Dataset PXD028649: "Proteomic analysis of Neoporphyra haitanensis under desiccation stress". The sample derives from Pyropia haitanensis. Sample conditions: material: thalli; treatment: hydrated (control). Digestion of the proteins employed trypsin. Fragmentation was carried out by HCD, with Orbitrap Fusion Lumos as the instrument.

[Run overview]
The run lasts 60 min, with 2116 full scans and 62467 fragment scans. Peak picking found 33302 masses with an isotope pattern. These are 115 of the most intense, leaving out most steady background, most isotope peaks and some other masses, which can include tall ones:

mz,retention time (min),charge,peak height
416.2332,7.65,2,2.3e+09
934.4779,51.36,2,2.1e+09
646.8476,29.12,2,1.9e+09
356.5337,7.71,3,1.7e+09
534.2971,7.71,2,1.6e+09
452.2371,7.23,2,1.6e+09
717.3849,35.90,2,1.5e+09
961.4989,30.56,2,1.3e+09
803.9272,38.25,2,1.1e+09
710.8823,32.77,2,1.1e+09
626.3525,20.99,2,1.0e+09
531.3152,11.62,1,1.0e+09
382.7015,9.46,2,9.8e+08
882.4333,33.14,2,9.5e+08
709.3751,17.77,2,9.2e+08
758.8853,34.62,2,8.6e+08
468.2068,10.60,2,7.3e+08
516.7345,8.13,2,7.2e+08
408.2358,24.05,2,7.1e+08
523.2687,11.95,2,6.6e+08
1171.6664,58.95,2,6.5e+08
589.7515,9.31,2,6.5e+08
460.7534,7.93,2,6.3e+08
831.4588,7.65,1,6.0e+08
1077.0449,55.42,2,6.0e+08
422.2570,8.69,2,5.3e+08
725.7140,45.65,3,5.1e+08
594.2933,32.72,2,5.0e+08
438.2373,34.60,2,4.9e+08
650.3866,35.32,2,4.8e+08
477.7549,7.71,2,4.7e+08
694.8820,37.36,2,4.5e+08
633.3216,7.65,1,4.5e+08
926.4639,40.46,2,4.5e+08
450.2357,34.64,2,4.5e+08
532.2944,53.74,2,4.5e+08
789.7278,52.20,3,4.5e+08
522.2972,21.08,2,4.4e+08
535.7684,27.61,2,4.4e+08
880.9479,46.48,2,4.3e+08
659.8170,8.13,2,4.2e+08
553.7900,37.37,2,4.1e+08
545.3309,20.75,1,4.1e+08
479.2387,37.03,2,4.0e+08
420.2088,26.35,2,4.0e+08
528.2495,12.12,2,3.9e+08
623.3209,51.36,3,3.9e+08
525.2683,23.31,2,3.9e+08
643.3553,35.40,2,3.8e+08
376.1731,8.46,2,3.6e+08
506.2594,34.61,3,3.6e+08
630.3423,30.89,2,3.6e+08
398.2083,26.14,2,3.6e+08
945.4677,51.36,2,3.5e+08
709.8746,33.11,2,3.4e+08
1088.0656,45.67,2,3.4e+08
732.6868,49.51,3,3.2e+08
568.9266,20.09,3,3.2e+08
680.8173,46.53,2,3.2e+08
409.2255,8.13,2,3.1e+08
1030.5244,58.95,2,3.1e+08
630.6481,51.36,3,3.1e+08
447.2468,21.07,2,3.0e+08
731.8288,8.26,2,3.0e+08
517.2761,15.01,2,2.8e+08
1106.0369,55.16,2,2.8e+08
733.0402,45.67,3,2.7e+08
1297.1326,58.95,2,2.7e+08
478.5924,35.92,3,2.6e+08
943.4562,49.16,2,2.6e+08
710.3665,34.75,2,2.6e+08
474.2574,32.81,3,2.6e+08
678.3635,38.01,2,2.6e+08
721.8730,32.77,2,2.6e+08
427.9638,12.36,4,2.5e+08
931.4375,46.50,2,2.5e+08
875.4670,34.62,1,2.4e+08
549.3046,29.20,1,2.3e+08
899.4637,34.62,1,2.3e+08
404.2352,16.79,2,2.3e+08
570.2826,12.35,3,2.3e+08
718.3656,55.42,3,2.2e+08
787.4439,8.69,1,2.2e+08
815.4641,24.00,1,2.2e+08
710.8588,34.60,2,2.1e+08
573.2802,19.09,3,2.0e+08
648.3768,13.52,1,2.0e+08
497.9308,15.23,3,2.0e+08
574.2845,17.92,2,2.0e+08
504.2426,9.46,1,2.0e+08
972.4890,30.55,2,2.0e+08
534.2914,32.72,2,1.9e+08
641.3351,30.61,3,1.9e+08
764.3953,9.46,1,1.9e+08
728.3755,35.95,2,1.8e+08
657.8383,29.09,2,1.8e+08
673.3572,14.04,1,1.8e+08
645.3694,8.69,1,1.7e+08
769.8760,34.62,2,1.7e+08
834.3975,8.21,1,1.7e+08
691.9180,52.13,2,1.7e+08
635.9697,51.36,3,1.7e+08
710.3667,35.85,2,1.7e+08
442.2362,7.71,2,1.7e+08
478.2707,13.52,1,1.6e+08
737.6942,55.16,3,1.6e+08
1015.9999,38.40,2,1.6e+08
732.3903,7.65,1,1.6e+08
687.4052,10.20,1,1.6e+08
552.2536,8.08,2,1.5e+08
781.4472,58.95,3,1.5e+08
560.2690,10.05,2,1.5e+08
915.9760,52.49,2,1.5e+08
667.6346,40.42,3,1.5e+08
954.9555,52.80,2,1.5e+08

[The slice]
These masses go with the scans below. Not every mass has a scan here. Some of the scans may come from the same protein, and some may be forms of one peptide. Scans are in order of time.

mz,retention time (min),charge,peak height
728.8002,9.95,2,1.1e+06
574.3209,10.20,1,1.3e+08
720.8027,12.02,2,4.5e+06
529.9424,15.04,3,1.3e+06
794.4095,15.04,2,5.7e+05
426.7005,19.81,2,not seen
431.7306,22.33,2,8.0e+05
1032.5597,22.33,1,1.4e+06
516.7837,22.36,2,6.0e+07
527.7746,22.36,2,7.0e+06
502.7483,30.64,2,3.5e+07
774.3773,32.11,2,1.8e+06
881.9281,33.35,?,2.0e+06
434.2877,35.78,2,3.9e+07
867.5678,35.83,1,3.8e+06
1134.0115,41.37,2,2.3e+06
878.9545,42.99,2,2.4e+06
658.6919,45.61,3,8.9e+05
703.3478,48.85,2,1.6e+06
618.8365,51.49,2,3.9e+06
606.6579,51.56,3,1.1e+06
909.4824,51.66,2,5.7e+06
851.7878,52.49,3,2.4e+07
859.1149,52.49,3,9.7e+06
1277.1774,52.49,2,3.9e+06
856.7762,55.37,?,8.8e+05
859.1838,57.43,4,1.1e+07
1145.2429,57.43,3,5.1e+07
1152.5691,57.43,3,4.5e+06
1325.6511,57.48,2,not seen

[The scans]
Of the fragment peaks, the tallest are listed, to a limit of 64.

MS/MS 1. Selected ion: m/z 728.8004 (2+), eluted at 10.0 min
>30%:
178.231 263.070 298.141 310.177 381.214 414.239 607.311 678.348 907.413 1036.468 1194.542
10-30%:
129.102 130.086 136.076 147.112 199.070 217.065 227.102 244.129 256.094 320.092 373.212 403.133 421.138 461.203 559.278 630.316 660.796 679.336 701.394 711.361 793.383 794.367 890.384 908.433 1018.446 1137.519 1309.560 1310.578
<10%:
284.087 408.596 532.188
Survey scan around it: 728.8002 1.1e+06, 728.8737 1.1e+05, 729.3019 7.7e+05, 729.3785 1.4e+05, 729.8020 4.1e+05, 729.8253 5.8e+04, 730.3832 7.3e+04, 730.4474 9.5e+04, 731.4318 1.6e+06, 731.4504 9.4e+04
Identified fragments: 129.102 y(1)-H2O | 130.086 y(1)-NH3 | 136.076 imm Y | 147.112 y(1) | 199.070 b(2)-CH4SO | 227.102 int PE | 256.094 b(3)-CH4SO | 263.070 b(2) | 298.141 int APE | 310.177 y(2) | 320.092 b(3) | 381.214 y(3) | 403.133 b(4)-H2O | 421.138 b(4) | 461.203 int PEAY | 607.311 y(5) | 678.348 y(6) | 793.383 y(7) | 890.384 y(8)-NH3 | 907.413 y(8) | 1018.446 y(9)-H2O | 1036.468 y(9) | 1137.519 y(10) | 1194.542 y(11) | 1309.560 y(12)
Best hit: M(+15.99)DGTENDAPEAYK
Confidence: 99%
From: Uncharacterized protein (I4F81_003466, A0ACC3BSA1, Pyropia yezoensis)

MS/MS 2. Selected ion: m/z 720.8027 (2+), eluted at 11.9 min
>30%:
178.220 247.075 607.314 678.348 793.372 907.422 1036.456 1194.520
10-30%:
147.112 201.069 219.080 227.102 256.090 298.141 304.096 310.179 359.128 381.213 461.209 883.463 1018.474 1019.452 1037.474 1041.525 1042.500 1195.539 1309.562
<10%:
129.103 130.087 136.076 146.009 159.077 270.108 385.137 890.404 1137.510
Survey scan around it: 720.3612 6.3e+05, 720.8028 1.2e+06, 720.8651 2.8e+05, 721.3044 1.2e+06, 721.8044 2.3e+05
Compared with scan 1, the neutral mass is about 16.00 Da lighter. Shared peaks include that scan's y(5), y(6), y(7), y(8), y(9), y(10), y(11) and y(12). Shifted by that mass: scan 1's b(2) to 247.075, b(3) to 304.096.
Identified fragments: 129.103 y(1)-H2O | 130.087 y(1)-NH3 | 136.076 imm Y | 147.112 y(1) | 159.077 int GT | 219.080 a(2) | 227.102 int PE | 247.075 b(2) | 298.141 int APE | 304.096 b(3) | 310.179 y(2) | 381.213 y(3) | 607.314 y(5) | 678.348 y(6) | 793.372 y(7) | 890.404 y(8)-NH3 | 907.422 y(8) | 1019.452 y(9)-NH3 | 1036.456 y(9) | 1137.510 y(10) | 1194.520 y(11) | 1309.562 y(12)
Best hit: MDGTENDAPEAYK
Confidence: 99%
From: Uncharacterized protein (I4F81_003466, A0ACC3BSA1, Pyropia yezoensis)

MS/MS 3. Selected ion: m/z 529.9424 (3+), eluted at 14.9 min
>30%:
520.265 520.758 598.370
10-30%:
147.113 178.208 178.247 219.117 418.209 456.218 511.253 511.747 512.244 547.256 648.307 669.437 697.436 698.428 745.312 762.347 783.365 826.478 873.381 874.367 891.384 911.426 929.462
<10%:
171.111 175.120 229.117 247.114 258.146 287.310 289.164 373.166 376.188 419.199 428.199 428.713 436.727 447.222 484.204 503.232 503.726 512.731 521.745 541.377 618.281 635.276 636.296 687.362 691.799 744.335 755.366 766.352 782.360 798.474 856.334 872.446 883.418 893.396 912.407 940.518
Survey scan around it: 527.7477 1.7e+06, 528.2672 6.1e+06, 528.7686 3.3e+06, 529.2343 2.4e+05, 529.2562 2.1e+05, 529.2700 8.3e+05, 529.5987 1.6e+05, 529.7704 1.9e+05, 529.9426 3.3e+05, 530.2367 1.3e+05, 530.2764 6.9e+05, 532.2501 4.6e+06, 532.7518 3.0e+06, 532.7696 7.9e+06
Identified fragments: 175.120 y(1) | 258.146 int SIG | 289.164 y(2) | 373.166 y(6)-NH3 2+ | 418.209 y(3) | 547.256 y(4) | 598.370 b(6) | 648.307 y(5) | 697.436 b(7) | 744.335 y(6)-H2O | 745.312 y(6)-NH3 | 762.347 y(6) | 826.478 b(8) | 873.381 y(7)-H2O | 874.367 y(7)-NH3 | 891.384 y(7) | 940.518 b(9)
Best hit: RLASIGVENTEENR
Confidence: 99%
From: Uncharacterized protein (I4F81_004202, A0ACC3BV45, Pyropia yezoensis)

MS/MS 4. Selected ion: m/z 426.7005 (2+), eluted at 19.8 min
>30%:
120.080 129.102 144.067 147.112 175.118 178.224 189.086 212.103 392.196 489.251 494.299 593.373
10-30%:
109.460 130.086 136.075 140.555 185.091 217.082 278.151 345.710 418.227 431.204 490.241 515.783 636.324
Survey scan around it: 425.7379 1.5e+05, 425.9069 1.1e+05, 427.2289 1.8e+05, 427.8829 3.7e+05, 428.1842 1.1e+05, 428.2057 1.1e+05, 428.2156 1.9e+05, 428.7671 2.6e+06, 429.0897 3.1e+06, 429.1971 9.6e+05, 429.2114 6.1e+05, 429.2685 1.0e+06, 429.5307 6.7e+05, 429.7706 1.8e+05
Identified fragments: 120.080 imm F | 129.102 y(1)-H2O | 130.086 y(1)-NH3 | 147.112 y(1) | 189.086 a(2) | 212.103 int PN | 217.082 b(2) | 278.151 y(2) | 392.196 y(3) | 489.251 y(4) | 636.324 y(5)
Best hit: DTFPNMK
Confidence: 98%
From: Uncharacterized protein (I4F81_003466, A0ACC3BSA1, Pyropia yezoensis)

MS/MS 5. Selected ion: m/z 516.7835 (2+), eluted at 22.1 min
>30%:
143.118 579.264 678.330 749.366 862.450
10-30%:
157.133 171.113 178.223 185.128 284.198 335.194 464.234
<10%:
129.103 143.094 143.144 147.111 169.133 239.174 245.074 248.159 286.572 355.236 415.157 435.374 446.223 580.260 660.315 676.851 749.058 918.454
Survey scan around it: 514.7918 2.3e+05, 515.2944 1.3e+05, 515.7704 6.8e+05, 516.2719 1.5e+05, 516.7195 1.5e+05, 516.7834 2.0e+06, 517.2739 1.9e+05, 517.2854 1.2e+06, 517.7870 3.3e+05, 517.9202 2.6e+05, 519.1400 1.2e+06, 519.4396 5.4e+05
Identified fragments: 129.103 y(1)-H2O | 143.118 a(2) | 147.111 y(1) | 157.133 int LA-CO | 171.113 b(2) | 185.128 int LA | 248.159 y(2) | 284.198 b(3) | 335.194 y(3) | 355.236 b(4) | 446.223 y(4)-H2O | 464.234 y(4) | 579.264 y(5) | 660.315 y(6)-H2O | 678.330 y(6) | 749.366 y(7) | 862.450 y(8)
Best hit: GILAVDESTK
Confidence: 99%
From: Uncharacterized protein (I4F81_004202, A0ACC3BV45, Pyropia yezoensis)

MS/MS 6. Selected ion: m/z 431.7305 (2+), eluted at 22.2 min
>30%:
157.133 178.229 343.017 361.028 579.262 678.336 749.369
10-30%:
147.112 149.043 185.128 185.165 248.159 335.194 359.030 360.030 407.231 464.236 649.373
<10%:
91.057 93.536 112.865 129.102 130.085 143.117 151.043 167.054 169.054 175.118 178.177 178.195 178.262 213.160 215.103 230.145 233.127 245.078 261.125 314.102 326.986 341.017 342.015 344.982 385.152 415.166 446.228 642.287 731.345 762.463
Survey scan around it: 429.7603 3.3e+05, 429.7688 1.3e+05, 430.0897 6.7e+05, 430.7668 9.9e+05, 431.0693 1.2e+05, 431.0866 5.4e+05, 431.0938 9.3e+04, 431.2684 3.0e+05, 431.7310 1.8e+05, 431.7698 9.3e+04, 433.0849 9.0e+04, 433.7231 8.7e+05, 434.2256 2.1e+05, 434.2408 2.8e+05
Compared with scan 5, the neutral mass is about 170.11 Da lighter. The two peak together, so the shorter may have broken off the longer in the ion source. Shared peaks include scan 5's y(1), y(2), y(3), y(4), y(5), y(6) and y(7). Moved by the same mass: that scan's b(4) to 185.128 (b(2) here).
Identified fragments: 129.102 y(1)-H2O | 130.085 y(1)-NH3 | 147.112 y(1) | 157.133 a(2) | 185.128 b(2) | 230.145 y(2)-H2O | 248.159 y(2) | 335.194 y(3) | 446.228 y(4)-H2O | 464.236 y(4) | 579.262 y(5) | 678.336 y(6) | 731.345 y(7)-H2O | 749.369 y(7)
Best hit: LAVDESTK
Confidence: 99%
From: Uncharacterized protein (I4F81_004202, A0ACC3BV45, Pyropia yezoensis)

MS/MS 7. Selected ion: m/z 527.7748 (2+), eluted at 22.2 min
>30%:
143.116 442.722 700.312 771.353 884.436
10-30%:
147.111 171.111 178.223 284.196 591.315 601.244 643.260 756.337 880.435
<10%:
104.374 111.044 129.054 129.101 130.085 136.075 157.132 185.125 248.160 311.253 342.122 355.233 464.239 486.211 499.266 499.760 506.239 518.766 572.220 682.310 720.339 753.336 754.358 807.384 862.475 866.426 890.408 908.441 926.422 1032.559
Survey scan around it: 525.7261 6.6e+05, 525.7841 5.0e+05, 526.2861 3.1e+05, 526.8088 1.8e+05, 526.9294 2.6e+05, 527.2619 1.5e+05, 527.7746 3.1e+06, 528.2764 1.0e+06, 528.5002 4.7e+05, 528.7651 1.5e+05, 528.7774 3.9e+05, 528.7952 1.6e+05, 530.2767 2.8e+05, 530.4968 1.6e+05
Compared with scan 5, this peptide measures about 21.98 Da heavier. Shared peaks include that scan's b(2), b(3), b(4), y(1), y(2) and y(4). Shifted by that mass: that scan's y(5) to 601.244, y(6) to 700.312, y(7) to 771.353, y(8) to 884.436.
Identified fragments: 129.101 y(1)-H2O | 130.085 y(1)-NH3 | 143.116 a(2) | 147.111 y(1) | 171.111 b(2) | 248.160 y(2) | 284.196 b(3) | 355.233 b(4) | 442.722 y(8) 2+ | 464.239 y(4) | 499.266 y(9) 2+ | 518.766 precursor-H2O 2+ | 591.315 b(6) | 601.244 y(5) | 682.310 y(6)-H2O | 700.312 y(6) | 753.336 y(7)-H2O | 771.353 y(7) | 807.384 b(8) | 866.426 y(8)-H2O | 880.435 a(9) | 884.436 y(8) | 890.408 b(9)-H2O | 908.441 b(9)
Best hit: GILAVDESTK and a sodium ion in place of a proton (+21.982 Da), position not fixed by the fragments
Confidence: 90%
From: Uncharacterized protein (I4F81_004202, A0ACC3BV45, Pyropia yezoensis)

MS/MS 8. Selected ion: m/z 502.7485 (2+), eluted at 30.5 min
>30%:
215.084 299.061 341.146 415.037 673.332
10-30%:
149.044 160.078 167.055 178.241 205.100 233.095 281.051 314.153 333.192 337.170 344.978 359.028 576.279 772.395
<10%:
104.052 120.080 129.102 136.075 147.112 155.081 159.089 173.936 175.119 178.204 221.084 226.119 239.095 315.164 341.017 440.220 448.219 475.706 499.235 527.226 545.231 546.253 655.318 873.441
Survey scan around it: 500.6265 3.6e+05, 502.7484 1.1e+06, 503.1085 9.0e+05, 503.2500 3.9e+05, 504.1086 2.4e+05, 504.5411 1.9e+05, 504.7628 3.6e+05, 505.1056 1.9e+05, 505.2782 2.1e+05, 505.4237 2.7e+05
Identified fragments: 104.052 imm M | 129.102 y(1)-H2O | 147.112 y(1) | 155.081 int PG | 159.089 imm W | 205.100 a(2) | 215.084 b(2)-H2O | 226.119 int PGA | 233.095 b(2) | 314.153 b(3)-H2O | 333.192 y(2) | 337.170 y(6) 2+ | 341.146 int PGAD | 448.219 y(3) | 527.226 int PGADW | 576.279 y(5) | 655.318 y(6)-H2O | 673.332 y(6) | 772.395 y(7) | 873.441 y(8)
Best hit: MTVPGADWK
Confidence: 99%
From: Uncharacterized protein (I4F81_004202, A0ACC3BV45, Pyropia yezoensis)

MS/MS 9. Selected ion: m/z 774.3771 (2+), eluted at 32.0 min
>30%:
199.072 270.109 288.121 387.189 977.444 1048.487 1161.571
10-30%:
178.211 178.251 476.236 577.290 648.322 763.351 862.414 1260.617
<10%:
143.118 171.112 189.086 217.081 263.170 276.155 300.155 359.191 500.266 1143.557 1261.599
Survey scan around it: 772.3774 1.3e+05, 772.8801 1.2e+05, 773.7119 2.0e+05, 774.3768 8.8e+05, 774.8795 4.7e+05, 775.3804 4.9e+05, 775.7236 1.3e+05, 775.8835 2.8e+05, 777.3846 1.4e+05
Identified fragments: 143.118 int AV-CO | 171.112 int AV | 189.086 a(2) | 199.072 b(2)-H2O | 217.081 b(2) | 270.109 b(3)-H2O | 276.155 y(2) | 288.121 b(3) | 300.155 int LAD | 359.191 a(4) | 387.189 b(4) | 476.236 y(4) | 500.266 b(5) | 577.290 y(5) | 648.322 y(6) | 763.351 y(7) | 862.414 y(8) | 977.444 y(9) | 1048.487 y(10) | 1143.557 b(12) | 1161.571 y(11) | 1260.617 y(12)
Best hit: DTAVLADVDATAEEK
Confidence: 99%
From: Uncharacterized protein (I4F81_003466, A0ACC3BSA1, Pyropia yezoensis)

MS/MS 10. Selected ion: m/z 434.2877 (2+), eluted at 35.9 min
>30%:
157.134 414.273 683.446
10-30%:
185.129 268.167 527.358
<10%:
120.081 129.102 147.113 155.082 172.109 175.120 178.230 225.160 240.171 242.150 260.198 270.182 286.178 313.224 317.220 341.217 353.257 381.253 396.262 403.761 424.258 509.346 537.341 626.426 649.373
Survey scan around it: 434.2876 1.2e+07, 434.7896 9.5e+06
Identified fragments: 129.102 y(1)-H2O | 147.113 y(1) | 155.082 int PG | 157.134 a(2) | 185.129 b(2) | 242.150 b(3) | 260.198 y(2) | 268.167 int IPG | 270.182 int IGV | 313.224 a(4) | 317.220 y(3) | 341.217 b(4) | 381.253 int IPGI | 396.262 y(4)-H2O | 414.273 y(4) | 527.358 y(5) | 626.426 y(6) | 683.446 y(7)
Best hit: AIGVIPGIK
Confidence: 99%
From: Uncharacterized protein (I4F81_004202, A0ACC3BV45, Pyropia yezoensis)

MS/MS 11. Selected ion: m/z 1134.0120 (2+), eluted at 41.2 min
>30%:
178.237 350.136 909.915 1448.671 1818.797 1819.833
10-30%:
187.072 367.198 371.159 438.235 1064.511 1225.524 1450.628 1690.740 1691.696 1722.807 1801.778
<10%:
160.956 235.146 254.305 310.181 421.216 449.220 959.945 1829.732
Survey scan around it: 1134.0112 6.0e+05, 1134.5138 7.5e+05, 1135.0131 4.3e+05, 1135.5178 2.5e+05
Identified fragments: 187.072 b(2) | 310.181 y(2) | 350.136 b(3) | 367.198 y(3) | 371.159 int PGSE | 438.235 y(4) | 909.915 y(18) 2+ | 1064.511 y(10) | 1448.671 y(14)
Best hit: GEYVPGSEPTADAVGTFEAGYK with a sodium ion in place of a proton (+21.982 Da) (unlocalised)
Confidence: 40%
Other possibilities: something unlisted - 60%
From: Uncharacterized protein (I4F81_004202, A0ACC3BV45, Pyropia yezoensis), if the peptide is right

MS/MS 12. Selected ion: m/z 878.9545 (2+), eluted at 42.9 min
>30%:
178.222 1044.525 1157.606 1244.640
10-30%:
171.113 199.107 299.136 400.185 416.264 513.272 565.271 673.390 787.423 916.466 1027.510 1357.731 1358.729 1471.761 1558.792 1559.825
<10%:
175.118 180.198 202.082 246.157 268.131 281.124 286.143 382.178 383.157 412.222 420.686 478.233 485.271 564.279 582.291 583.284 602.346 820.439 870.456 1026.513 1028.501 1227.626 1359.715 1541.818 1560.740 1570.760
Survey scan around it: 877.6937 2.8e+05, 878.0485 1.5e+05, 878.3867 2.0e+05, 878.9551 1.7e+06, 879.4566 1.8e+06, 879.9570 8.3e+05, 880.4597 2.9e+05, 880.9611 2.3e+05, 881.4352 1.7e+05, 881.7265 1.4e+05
Identified fragments: 171.113 a(2) | 175.118 y(1) | 199.107 b(2) | 202.082 int SN | 246.157 y(2) | 268.131 b(3)-H2O | 281.124 int PSN-H2O | 286.143 b(3) | 299.136 int PSN | 382.178 b(4)-H2O | 383.157 b(4)-NH3 | 400.185 b(4) | 412.222 int PSNL | 416.264 y(4) | 485.271 a(5) | 513.272 b(5) | 582.291 b(6)-H2O | 602.346 y(5) | 673.390 y(6) | 787.423 y(7) | 870.456 precursor-NH3 2+ | 916.466 y(8) | 1026.513 y(9)-H2O | 1027.510 y(9)-NH3 | 1044.525 y(9) | 1157.606 y(10) | 1227.626 y(11)-NH3 | 1244.640 y(11) | 1357.731 y(12) | 1358.729 y(12) iso1 | 1471.761 y(13) | 1558.792 y(14)
Best hit: TPSNLSIQENAWGLAR
Confidence: 99%
From: Uncharacterized protein (I4F81_004202, A0ACC3BV45, Pyropia yezoensis)

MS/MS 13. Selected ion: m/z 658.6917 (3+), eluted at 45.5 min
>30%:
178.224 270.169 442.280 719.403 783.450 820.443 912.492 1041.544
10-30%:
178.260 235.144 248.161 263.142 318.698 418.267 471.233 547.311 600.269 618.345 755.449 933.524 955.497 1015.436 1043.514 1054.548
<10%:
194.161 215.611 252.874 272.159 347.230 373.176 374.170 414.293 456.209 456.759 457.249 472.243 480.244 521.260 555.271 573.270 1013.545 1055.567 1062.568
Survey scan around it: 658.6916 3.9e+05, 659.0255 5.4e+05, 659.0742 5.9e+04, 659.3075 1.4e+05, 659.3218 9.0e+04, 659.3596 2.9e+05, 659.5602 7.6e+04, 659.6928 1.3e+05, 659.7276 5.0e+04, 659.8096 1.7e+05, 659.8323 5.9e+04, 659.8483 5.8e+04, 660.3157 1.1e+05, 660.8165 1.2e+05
Identified fragments: nothing assigned
Best hit: unassigned

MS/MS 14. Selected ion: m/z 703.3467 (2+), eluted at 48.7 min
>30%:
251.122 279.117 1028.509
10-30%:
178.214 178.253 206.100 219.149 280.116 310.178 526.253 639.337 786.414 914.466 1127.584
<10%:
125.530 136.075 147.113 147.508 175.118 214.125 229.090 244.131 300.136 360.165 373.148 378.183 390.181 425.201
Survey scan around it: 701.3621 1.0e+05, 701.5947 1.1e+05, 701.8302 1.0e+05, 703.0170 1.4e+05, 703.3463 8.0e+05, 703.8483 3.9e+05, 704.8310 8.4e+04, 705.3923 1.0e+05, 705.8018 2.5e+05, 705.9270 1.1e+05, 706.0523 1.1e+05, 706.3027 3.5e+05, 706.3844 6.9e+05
Identified fragments: 136.075 imm Y | 147.113 y(1) | 251.122 a(2) | 279.117 b(2) | 310.178 y(2) | 378.183 b(3) | 390.181 int NGAF | 425.201 y(3) | 526.253 y(4) | 639.337 y(5) | 786.414 y(6) | 914.466 y(8) | 1028.509 y(9) | 1127.584 y(10)
Best hit: MFVNGAFLTDYK
Confidence: 99%
From: Uncharacterized protein (I4F81_003466, A0ACC3BSA1, Pyropia yezoensis)

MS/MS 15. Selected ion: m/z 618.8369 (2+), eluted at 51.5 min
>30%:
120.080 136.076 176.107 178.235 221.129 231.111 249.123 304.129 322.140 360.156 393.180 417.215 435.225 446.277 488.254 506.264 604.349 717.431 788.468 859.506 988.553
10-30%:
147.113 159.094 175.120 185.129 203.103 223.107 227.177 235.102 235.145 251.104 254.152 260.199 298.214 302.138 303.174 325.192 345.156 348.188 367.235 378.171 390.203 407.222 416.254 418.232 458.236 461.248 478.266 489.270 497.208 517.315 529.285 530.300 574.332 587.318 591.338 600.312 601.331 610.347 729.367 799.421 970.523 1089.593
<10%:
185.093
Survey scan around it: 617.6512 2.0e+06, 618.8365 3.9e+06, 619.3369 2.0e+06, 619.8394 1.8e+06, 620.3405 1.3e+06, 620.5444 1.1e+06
Identified fragments: 120.080 imm F | 147.113 y(1) | 159.094 imm W | 185.129 int AL | 221.129 a(2) | 231.111 b(2)-H2O | 249.123 b(2) | 260.199 y(2) | 302.138 int TEA | 345.156 int SAW | 360.156 b(3)-H2O | 378.171 b(3) | 446.277 y(3) | 517.315 y(4) | 587.318 y(5)-NH3 | 604.349 y(5) | 717.431 y(6) | 788.468 y(7) | 859.506 y(8) | 970.523 y(9)-H2O | 988.553 y(9) | 1089.593 y(10)
Best hit: FTEAALSAWIK
Confidence: 99%
From: Uncharacterized protein (I4F81_003466, A0ACC3BSA1, Pyropia yezoensis)

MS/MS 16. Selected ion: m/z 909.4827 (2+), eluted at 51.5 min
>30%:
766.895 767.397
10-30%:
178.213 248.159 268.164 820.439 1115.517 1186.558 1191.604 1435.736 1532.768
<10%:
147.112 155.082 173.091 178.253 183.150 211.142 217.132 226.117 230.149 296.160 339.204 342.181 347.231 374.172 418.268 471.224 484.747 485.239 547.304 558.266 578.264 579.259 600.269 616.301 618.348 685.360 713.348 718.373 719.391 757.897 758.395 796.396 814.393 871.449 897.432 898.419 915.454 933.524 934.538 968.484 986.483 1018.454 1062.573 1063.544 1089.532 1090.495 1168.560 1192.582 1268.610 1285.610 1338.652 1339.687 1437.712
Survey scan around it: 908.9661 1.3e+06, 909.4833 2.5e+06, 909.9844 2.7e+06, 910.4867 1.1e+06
Identified fragments: nothing assigned
Best hit: no confident match

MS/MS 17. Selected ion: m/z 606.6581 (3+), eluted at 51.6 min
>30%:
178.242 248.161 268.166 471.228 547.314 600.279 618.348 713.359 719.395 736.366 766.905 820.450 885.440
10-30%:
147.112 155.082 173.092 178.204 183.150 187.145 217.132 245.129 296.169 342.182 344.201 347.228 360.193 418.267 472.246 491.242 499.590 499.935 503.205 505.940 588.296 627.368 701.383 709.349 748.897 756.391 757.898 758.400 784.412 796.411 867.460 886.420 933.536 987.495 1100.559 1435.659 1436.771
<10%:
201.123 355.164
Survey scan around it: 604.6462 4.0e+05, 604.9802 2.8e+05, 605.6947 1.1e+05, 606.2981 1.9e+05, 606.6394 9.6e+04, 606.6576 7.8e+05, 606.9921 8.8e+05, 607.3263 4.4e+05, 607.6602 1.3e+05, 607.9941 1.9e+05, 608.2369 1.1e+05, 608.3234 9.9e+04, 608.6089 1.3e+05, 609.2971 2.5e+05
Identified fragments: nothing assigned
Best hit: none found

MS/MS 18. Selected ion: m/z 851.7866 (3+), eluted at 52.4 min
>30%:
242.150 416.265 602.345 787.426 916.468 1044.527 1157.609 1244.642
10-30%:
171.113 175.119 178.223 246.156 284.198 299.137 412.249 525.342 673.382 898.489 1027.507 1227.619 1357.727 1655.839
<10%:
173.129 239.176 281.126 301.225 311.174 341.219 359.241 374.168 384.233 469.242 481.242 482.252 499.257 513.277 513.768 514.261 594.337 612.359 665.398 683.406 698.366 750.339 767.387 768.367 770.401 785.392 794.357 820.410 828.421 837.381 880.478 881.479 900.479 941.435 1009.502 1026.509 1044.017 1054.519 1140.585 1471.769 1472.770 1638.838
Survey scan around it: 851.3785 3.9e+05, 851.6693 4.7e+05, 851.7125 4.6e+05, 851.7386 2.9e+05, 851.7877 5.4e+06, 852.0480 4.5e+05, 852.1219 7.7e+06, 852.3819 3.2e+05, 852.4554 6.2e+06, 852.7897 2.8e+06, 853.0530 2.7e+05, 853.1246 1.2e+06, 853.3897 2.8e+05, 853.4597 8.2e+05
Relative to scan 12, the neutral mass is about 796.44 Da heavier. Shared peaks include scan 12's y(6), y(7), y(8), y(9), y(10), y(11), y(12) and y(13).
Identified fragments: 171.113 b(2) | 175.119 y(1) | 242.150 int LQ | 246.156 y(2) | 281.126 int PSN-H2O | 284.198 b(3) | 299.137 int PSN | 341.219 int VLQ | 359.241 y(3) | 374.168 int TGNT | 412.249 b(4) | 416.265 y(4) | 513.768 y(9)-H2O 2+ | 514.261 y(9)-NH3 2+ | 525.342 b(5) | 602.345 y(5) | 665.398 b(7)-H2O | 673.382 y(6) | 683.406 b(7) | 770.401 y(7)-NH3 | 787.426 y(7) | 828.421 y(15) 2+ | 880.478 b(9)-H2O | 881.479 b(9)-NH3 | 898.489 b(9) | 916.468 y(8) | 1026.509 y(9)-H2O | 1027.507 y(9)-NH3 | 1044.527 y(9) | 1140.585 y(10)-NH3 | 1157.609 y(10) | 1227.619 y(11)-NH3 | 1244.642 y(11) | 1357.727 y(12) | 1471.769 y(13) | 1472.770 y(13) iso1 | 1638.838 y(15)-NH3 | 1655.839 y(15)
Best hit: AVLQITGNTPSNLSIQENAWGLAR
Confidence: 99%
From: Uncharacterized protein (I4F81_004202, A0ACC3BV45, Pyropia yezoensis)

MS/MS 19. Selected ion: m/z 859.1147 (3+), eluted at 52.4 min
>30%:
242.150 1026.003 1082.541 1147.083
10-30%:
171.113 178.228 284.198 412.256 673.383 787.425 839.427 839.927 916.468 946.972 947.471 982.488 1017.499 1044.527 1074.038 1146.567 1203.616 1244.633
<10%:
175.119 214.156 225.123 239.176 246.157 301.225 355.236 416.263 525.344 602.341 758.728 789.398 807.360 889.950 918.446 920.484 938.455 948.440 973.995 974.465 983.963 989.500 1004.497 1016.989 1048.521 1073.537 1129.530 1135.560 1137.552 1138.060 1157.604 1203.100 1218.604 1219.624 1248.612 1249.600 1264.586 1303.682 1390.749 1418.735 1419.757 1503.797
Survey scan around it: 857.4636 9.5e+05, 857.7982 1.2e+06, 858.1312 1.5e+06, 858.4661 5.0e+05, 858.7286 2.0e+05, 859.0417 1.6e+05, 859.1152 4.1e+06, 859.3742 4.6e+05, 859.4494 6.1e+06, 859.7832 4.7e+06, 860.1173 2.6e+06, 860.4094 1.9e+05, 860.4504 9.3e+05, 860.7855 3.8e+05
Identified fragments: nothing assigned
Best hit: unidentified

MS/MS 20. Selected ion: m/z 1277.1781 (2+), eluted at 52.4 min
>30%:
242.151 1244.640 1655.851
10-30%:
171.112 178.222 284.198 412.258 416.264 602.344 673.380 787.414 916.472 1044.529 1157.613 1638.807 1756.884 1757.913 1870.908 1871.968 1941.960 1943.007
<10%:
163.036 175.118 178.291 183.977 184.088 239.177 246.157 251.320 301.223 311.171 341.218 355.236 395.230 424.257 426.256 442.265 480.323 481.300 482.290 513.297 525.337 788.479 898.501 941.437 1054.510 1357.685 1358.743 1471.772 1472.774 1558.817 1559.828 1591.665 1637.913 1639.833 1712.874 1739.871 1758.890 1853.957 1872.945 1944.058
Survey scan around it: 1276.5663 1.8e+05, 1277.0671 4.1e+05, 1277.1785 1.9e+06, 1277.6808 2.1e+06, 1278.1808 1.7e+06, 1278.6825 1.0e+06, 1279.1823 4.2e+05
Same neutral mass as scan 18, in a different charge state and at about the same time. Shared peaks include that scan's y(6), y(7), y(8), y(9), y(10), y(11), y(13) and y(15).
Identified fragments: 171.112 b(2) | 175.118 y(1) | 242.151 int LQ | 246.157 y(2) | 284.198 b(3) | 341.218 int VLQ | 355.236 int LQI | 395.230 b(4)-NH3 | 412.258 b(4) | 416.264 y(4) | 442.265 int LSIQ | 525.337 b(5) | 602.344 y(5) | 673.380 y(6) | 787.414 y(7) | 898.501 b(9) | 916.472 y(8) | 1044.529 y(9) | 1157.613 y(10) | 1244.640 y(11) | 1471.772 y(13) | 1472.774 y(13) iso1 | 1558.817 y(14) | 1559.828 y(14) iso1 | 1637.913 b(16) | 1638.807 y(15)-NH3 | 1655.851 y(15) | 1739.871 y(16)-NH3 | 1756.884 y(16)
Best hit: AVLQITGNTPSNLSIQENAWGLAR
Confidence: 99%
From: Uncharacterized protein (I4F81_004202, A0ACC3BV45, Pyropia yezoensis)

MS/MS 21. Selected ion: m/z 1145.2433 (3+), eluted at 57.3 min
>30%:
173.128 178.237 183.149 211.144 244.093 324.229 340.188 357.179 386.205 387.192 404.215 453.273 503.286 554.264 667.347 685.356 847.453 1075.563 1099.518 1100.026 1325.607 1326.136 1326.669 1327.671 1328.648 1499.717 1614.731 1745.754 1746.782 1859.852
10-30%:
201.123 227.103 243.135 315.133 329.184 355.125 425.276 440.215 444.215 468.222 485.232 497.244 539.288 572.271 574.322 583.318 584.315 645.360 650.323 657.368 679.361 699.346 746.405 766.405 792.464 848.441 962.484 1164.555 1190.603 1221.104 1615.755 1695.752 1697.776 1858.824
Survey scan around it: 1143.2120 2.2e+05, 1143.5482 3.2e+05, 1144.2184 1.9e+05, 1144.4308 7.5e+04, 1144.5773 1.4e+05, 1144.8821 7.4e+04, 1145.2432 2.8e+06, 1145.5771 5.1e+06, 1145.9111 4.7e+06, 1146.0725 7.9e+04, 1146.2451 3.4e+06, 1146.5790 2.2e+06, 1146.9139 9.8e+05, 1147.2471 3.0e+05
Identified fragments: 173.128 a(2) | 183.149 int PI-CO | 201.123 b(2) | 211.144 int PI | 227.103 int EP | 243.135 y(4)-H2O 2+ | 244.093 int QD | 315.133 int QDA | 324.229 int PII | 329.184 b(3) | 340.188 int IEP | 357.179 int VQE | 386.205 y(3)-H2O | 387.192 y(3)-NH3 | 404.215 y(3) | 444.215 b(4) | 453.273 int PIIE | 497.244 b(5)-H2O | 503.286 y(4) | 554.264 b(6)-H2O | 572.271 b(6) | 574.322 y(5) | 584.315 int PEILM | 645.360 y(6) | 667.347 b(7)-H2O | 685.356 b(7) | 699.346 int PEILMD | 746.405 y(7) | 766.405 b(8)-H2O | 847.453 y(8) | 962.484 y(9) | 1075.563 y(10) | 1099.518 y(20) 2+ | 1100.026 y(20) 2+ iso1 | 1190.603 y(11) | 1327.671 y(12) | 1499.717 y(14) | 1614.731 y(15) | 1745.754 y(16) | 1858.824 y(17)
Best hit: TVQDAGLVPIIEPEILMDGDHDIDTTAAVQEK
Confidence: 99%
From: Uncharacterized protein (I4F81_004202, A0ACC3BV45, Pyropia yezoensis)

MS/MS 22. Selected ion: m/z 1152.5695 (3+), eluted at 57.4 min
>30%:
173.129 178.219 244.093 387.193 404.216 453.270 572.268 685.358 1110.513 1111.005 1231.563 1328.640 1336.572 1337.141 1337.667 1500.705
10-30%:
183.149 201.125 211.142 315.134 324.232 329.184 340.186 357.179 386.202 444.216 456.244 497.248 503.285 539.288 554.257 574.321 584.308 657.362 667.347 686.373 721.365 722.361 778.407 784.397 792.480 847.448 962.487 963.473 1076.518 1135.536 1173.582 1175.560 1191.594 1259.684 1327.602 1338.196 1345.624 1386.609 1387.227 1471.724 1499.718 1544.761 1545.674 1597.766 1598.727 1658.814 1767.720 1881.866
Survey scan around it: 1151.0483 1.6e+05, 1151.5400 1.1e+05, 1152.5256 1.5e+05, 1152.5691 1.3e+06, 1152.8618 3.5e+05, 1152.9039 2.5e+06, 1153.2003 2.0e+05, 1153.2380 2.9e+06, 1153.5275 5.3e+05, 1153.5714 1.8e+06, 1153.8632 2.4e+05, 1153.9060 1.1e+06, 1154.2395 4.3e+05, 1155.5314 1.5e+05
Identified fragments: 173.129 a(2) | 201.125 b(2) | 244.093 int DAG | 315.134 int QDA | 324.232 int PII | 329.184 b(3) | 340.186 int IEP | 357.179 int VQE | 386.202 y(3)-H2O | 387.193 y(3)-NH3 | 404.216 y(3) | 444.216 b(4) | 453.270 int PIIE | 503.285 y(4) | 554.257 b(6)-H2O | 572.268 b(6) | 574.321 y(5) | 657.362 a(7) | 667.347 b(7)-H2O | 685.358 b(7) | 847.448 y(8) | 962.487 y(9) | 1110.513 y(20) 2+ | 1111.005 y(20) 2+ iso1 | 1173.582 y(11)-NH3 | 1231.563 y(22) 2+ | 1499.718 y(14) | 1767.720 y(16)
Best hit: TVQDAGLVPIIEPEILMDGDHDIDTTAAVQEK with a sodium ion in place of a proton (+21.982 Da); the site is not settled
Confidence: 40%
Other possibilities: something unlisted - 60%
From: Uncharacterized protein (I4F81_004202, A0ACC3BV45, Pyropia yezoensis), if the peptide is right

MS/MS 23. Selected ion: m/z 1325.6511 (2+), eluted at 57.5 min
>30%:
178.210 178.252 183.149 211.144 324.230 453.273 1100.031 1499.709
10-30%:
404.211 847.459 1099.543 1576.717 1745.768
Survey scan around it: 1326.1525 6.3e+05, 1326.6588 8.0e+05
Relative to scan 21, this peptide measures about 783.42 Da lighter. Shared peaks include that scan's y(3), y(8), y(14) and y(16).
Identified fragments: 183.149 a(2) | 211.144 b(2) | 324.230 b(3) | 404.211 y(3) | 453.273 b(4) | 847.459 y(8) | 1099.543 y(20) 2+ | 1499.709 y(14) | 1745.768 y(16)
Best hit: PIIEPEILMDGDHDIDTTAAVQEK
Confidence: 90%
From: Uncharacterized protein (I4F81_004202, A0ACC3BV45, Pyropia yezoensis)

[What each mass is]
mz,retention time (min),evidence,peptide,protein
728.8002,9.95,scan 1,M(+15.99)DGTENDAPEAYK,Uncharacterized protein (A0ACC3BSA1)
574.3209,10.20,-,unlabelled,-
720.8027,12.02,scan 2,MDGTENDAPEAYK,Uncharacterized protein (A0ACC3BSA1)
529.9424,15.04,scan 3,RLASIGVENTEENR,Uncharacterized protein (A0ACC3BV45)
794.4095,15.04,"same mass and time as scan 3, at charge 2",RLASIGVENTEENR,Uncharacterized protein (A0ACC3BV45)
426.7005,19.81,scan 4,DTFPNMK,Uncharacterized protein (A0ACC3BSA1)
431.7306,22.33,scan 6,LAVDESTK,Uncharacterized protein (A0ACC3BV45)
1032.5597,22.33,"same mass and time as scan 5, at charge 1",GILAVDESTK,Uncharacterized protein (A0ACC3BV45)
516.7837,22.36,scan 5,GILAVDESTK,Uncharacterized protein (A0ACC3BV45)
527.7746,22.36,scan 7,"GILAVDESTK, carrying a sodium ion in place of a proton (+21.982 Da) at an undetermined site",Uncharacterized protein (A0ACC3BV45)
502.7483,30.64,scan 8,MTVPGADWK,Uncharacterized protein (A0ACC3BV45)
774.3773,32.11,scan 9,DTAVLADVDATAEEK,Uncharacterized protein (A0ACC3BSA1)
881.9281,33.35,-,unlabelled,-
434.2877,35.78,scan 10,AIGVIPGIK,Uncharacterized protein (A0ACC3BV45)
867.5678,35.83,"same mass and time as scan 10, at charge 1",AIGVIPGIK,Uncharacterized protein (A0ACC3BV45)
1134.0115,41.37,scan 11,"GEYVPGSEPTADAVGTFEAGYK plus a sodium ion in place of a proton (+21.982 Da), site not determined (only a guess)","Uncharacterized protein (A0ACC3BV45), if the peptide is right"
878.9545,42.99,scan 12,TPSNLSIQENAWGLAR,Uncharacterized protein (A0ACC3BV45)
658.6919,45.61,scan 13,unlabelled,-
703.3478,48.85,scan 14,MFVNGAFLTDYK,Uncharacterized protein (A0ACC3BSA1)
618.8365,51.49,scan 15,FTEAALSAWIK,Uncharacterized protein (A0ACC3BSA1)
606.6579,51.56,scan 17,unlabelled,-
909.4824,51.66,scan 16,unlabelled,-
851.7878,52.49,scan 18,AVLQITGNTPSNLSIQENAWGLAR,Uncharacterized protein (A0ACC3BV45)
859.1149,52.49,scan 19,unlabelled,-
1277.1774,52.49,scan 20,AVLQITGNTPSNLSIQENAWGLAR,Uncharacterized protein (A0ACC3BV45)
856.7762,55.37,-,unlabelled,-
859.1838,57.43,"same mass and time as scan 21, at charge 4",TVQDAGLVPIIEPEILMDGDHDIDTTAAVQEK,Uncharacterized protein (A0ACC3BV45)
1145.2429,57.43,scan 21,TVQDAGLVPIIEPEILMDGDHDIDTTAAVQEK,Uncharacterized protein (A0ACC3BV45)
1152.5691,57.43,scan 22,TVQDAGLVPIIEPEILMDGDHDIDTTAAVQEK + a sodium ion in place of a proton (+21.982 Da) (site open) (only a guess),"Uncharacterized protein (A0ACC3BV45), if the peptide is right"
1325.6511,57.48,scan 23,PIIEPEILMDGDHDIDTTAAVQEK,Uncharacterized protein (A0ACC3BV45)

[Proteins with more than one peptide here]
- Scans 1, 2, 4, 9, 14 and 15: 5 peptides of Uncharacterized protein (I4F81_003466, A0ACC3BSA1, Pyropia yezoensis). These scans cover residues 703-717, 732-743, 811-817, 970-980 and 1060-1072 of its 1176 residues.
- Scans 3, 5, 6, 7, 8, 10, 12, 18, 20, 21 and 23: 9 peptides of Uncharacterized protein (I4F81_004202, A0ACC3BV45, Pyropia yezoensis). These scans cover residues 79-88, 93-106, 149-157, 200-223, 227-258 and 283-291 of its 413 residues. Scans 11 and 22 may belong here too.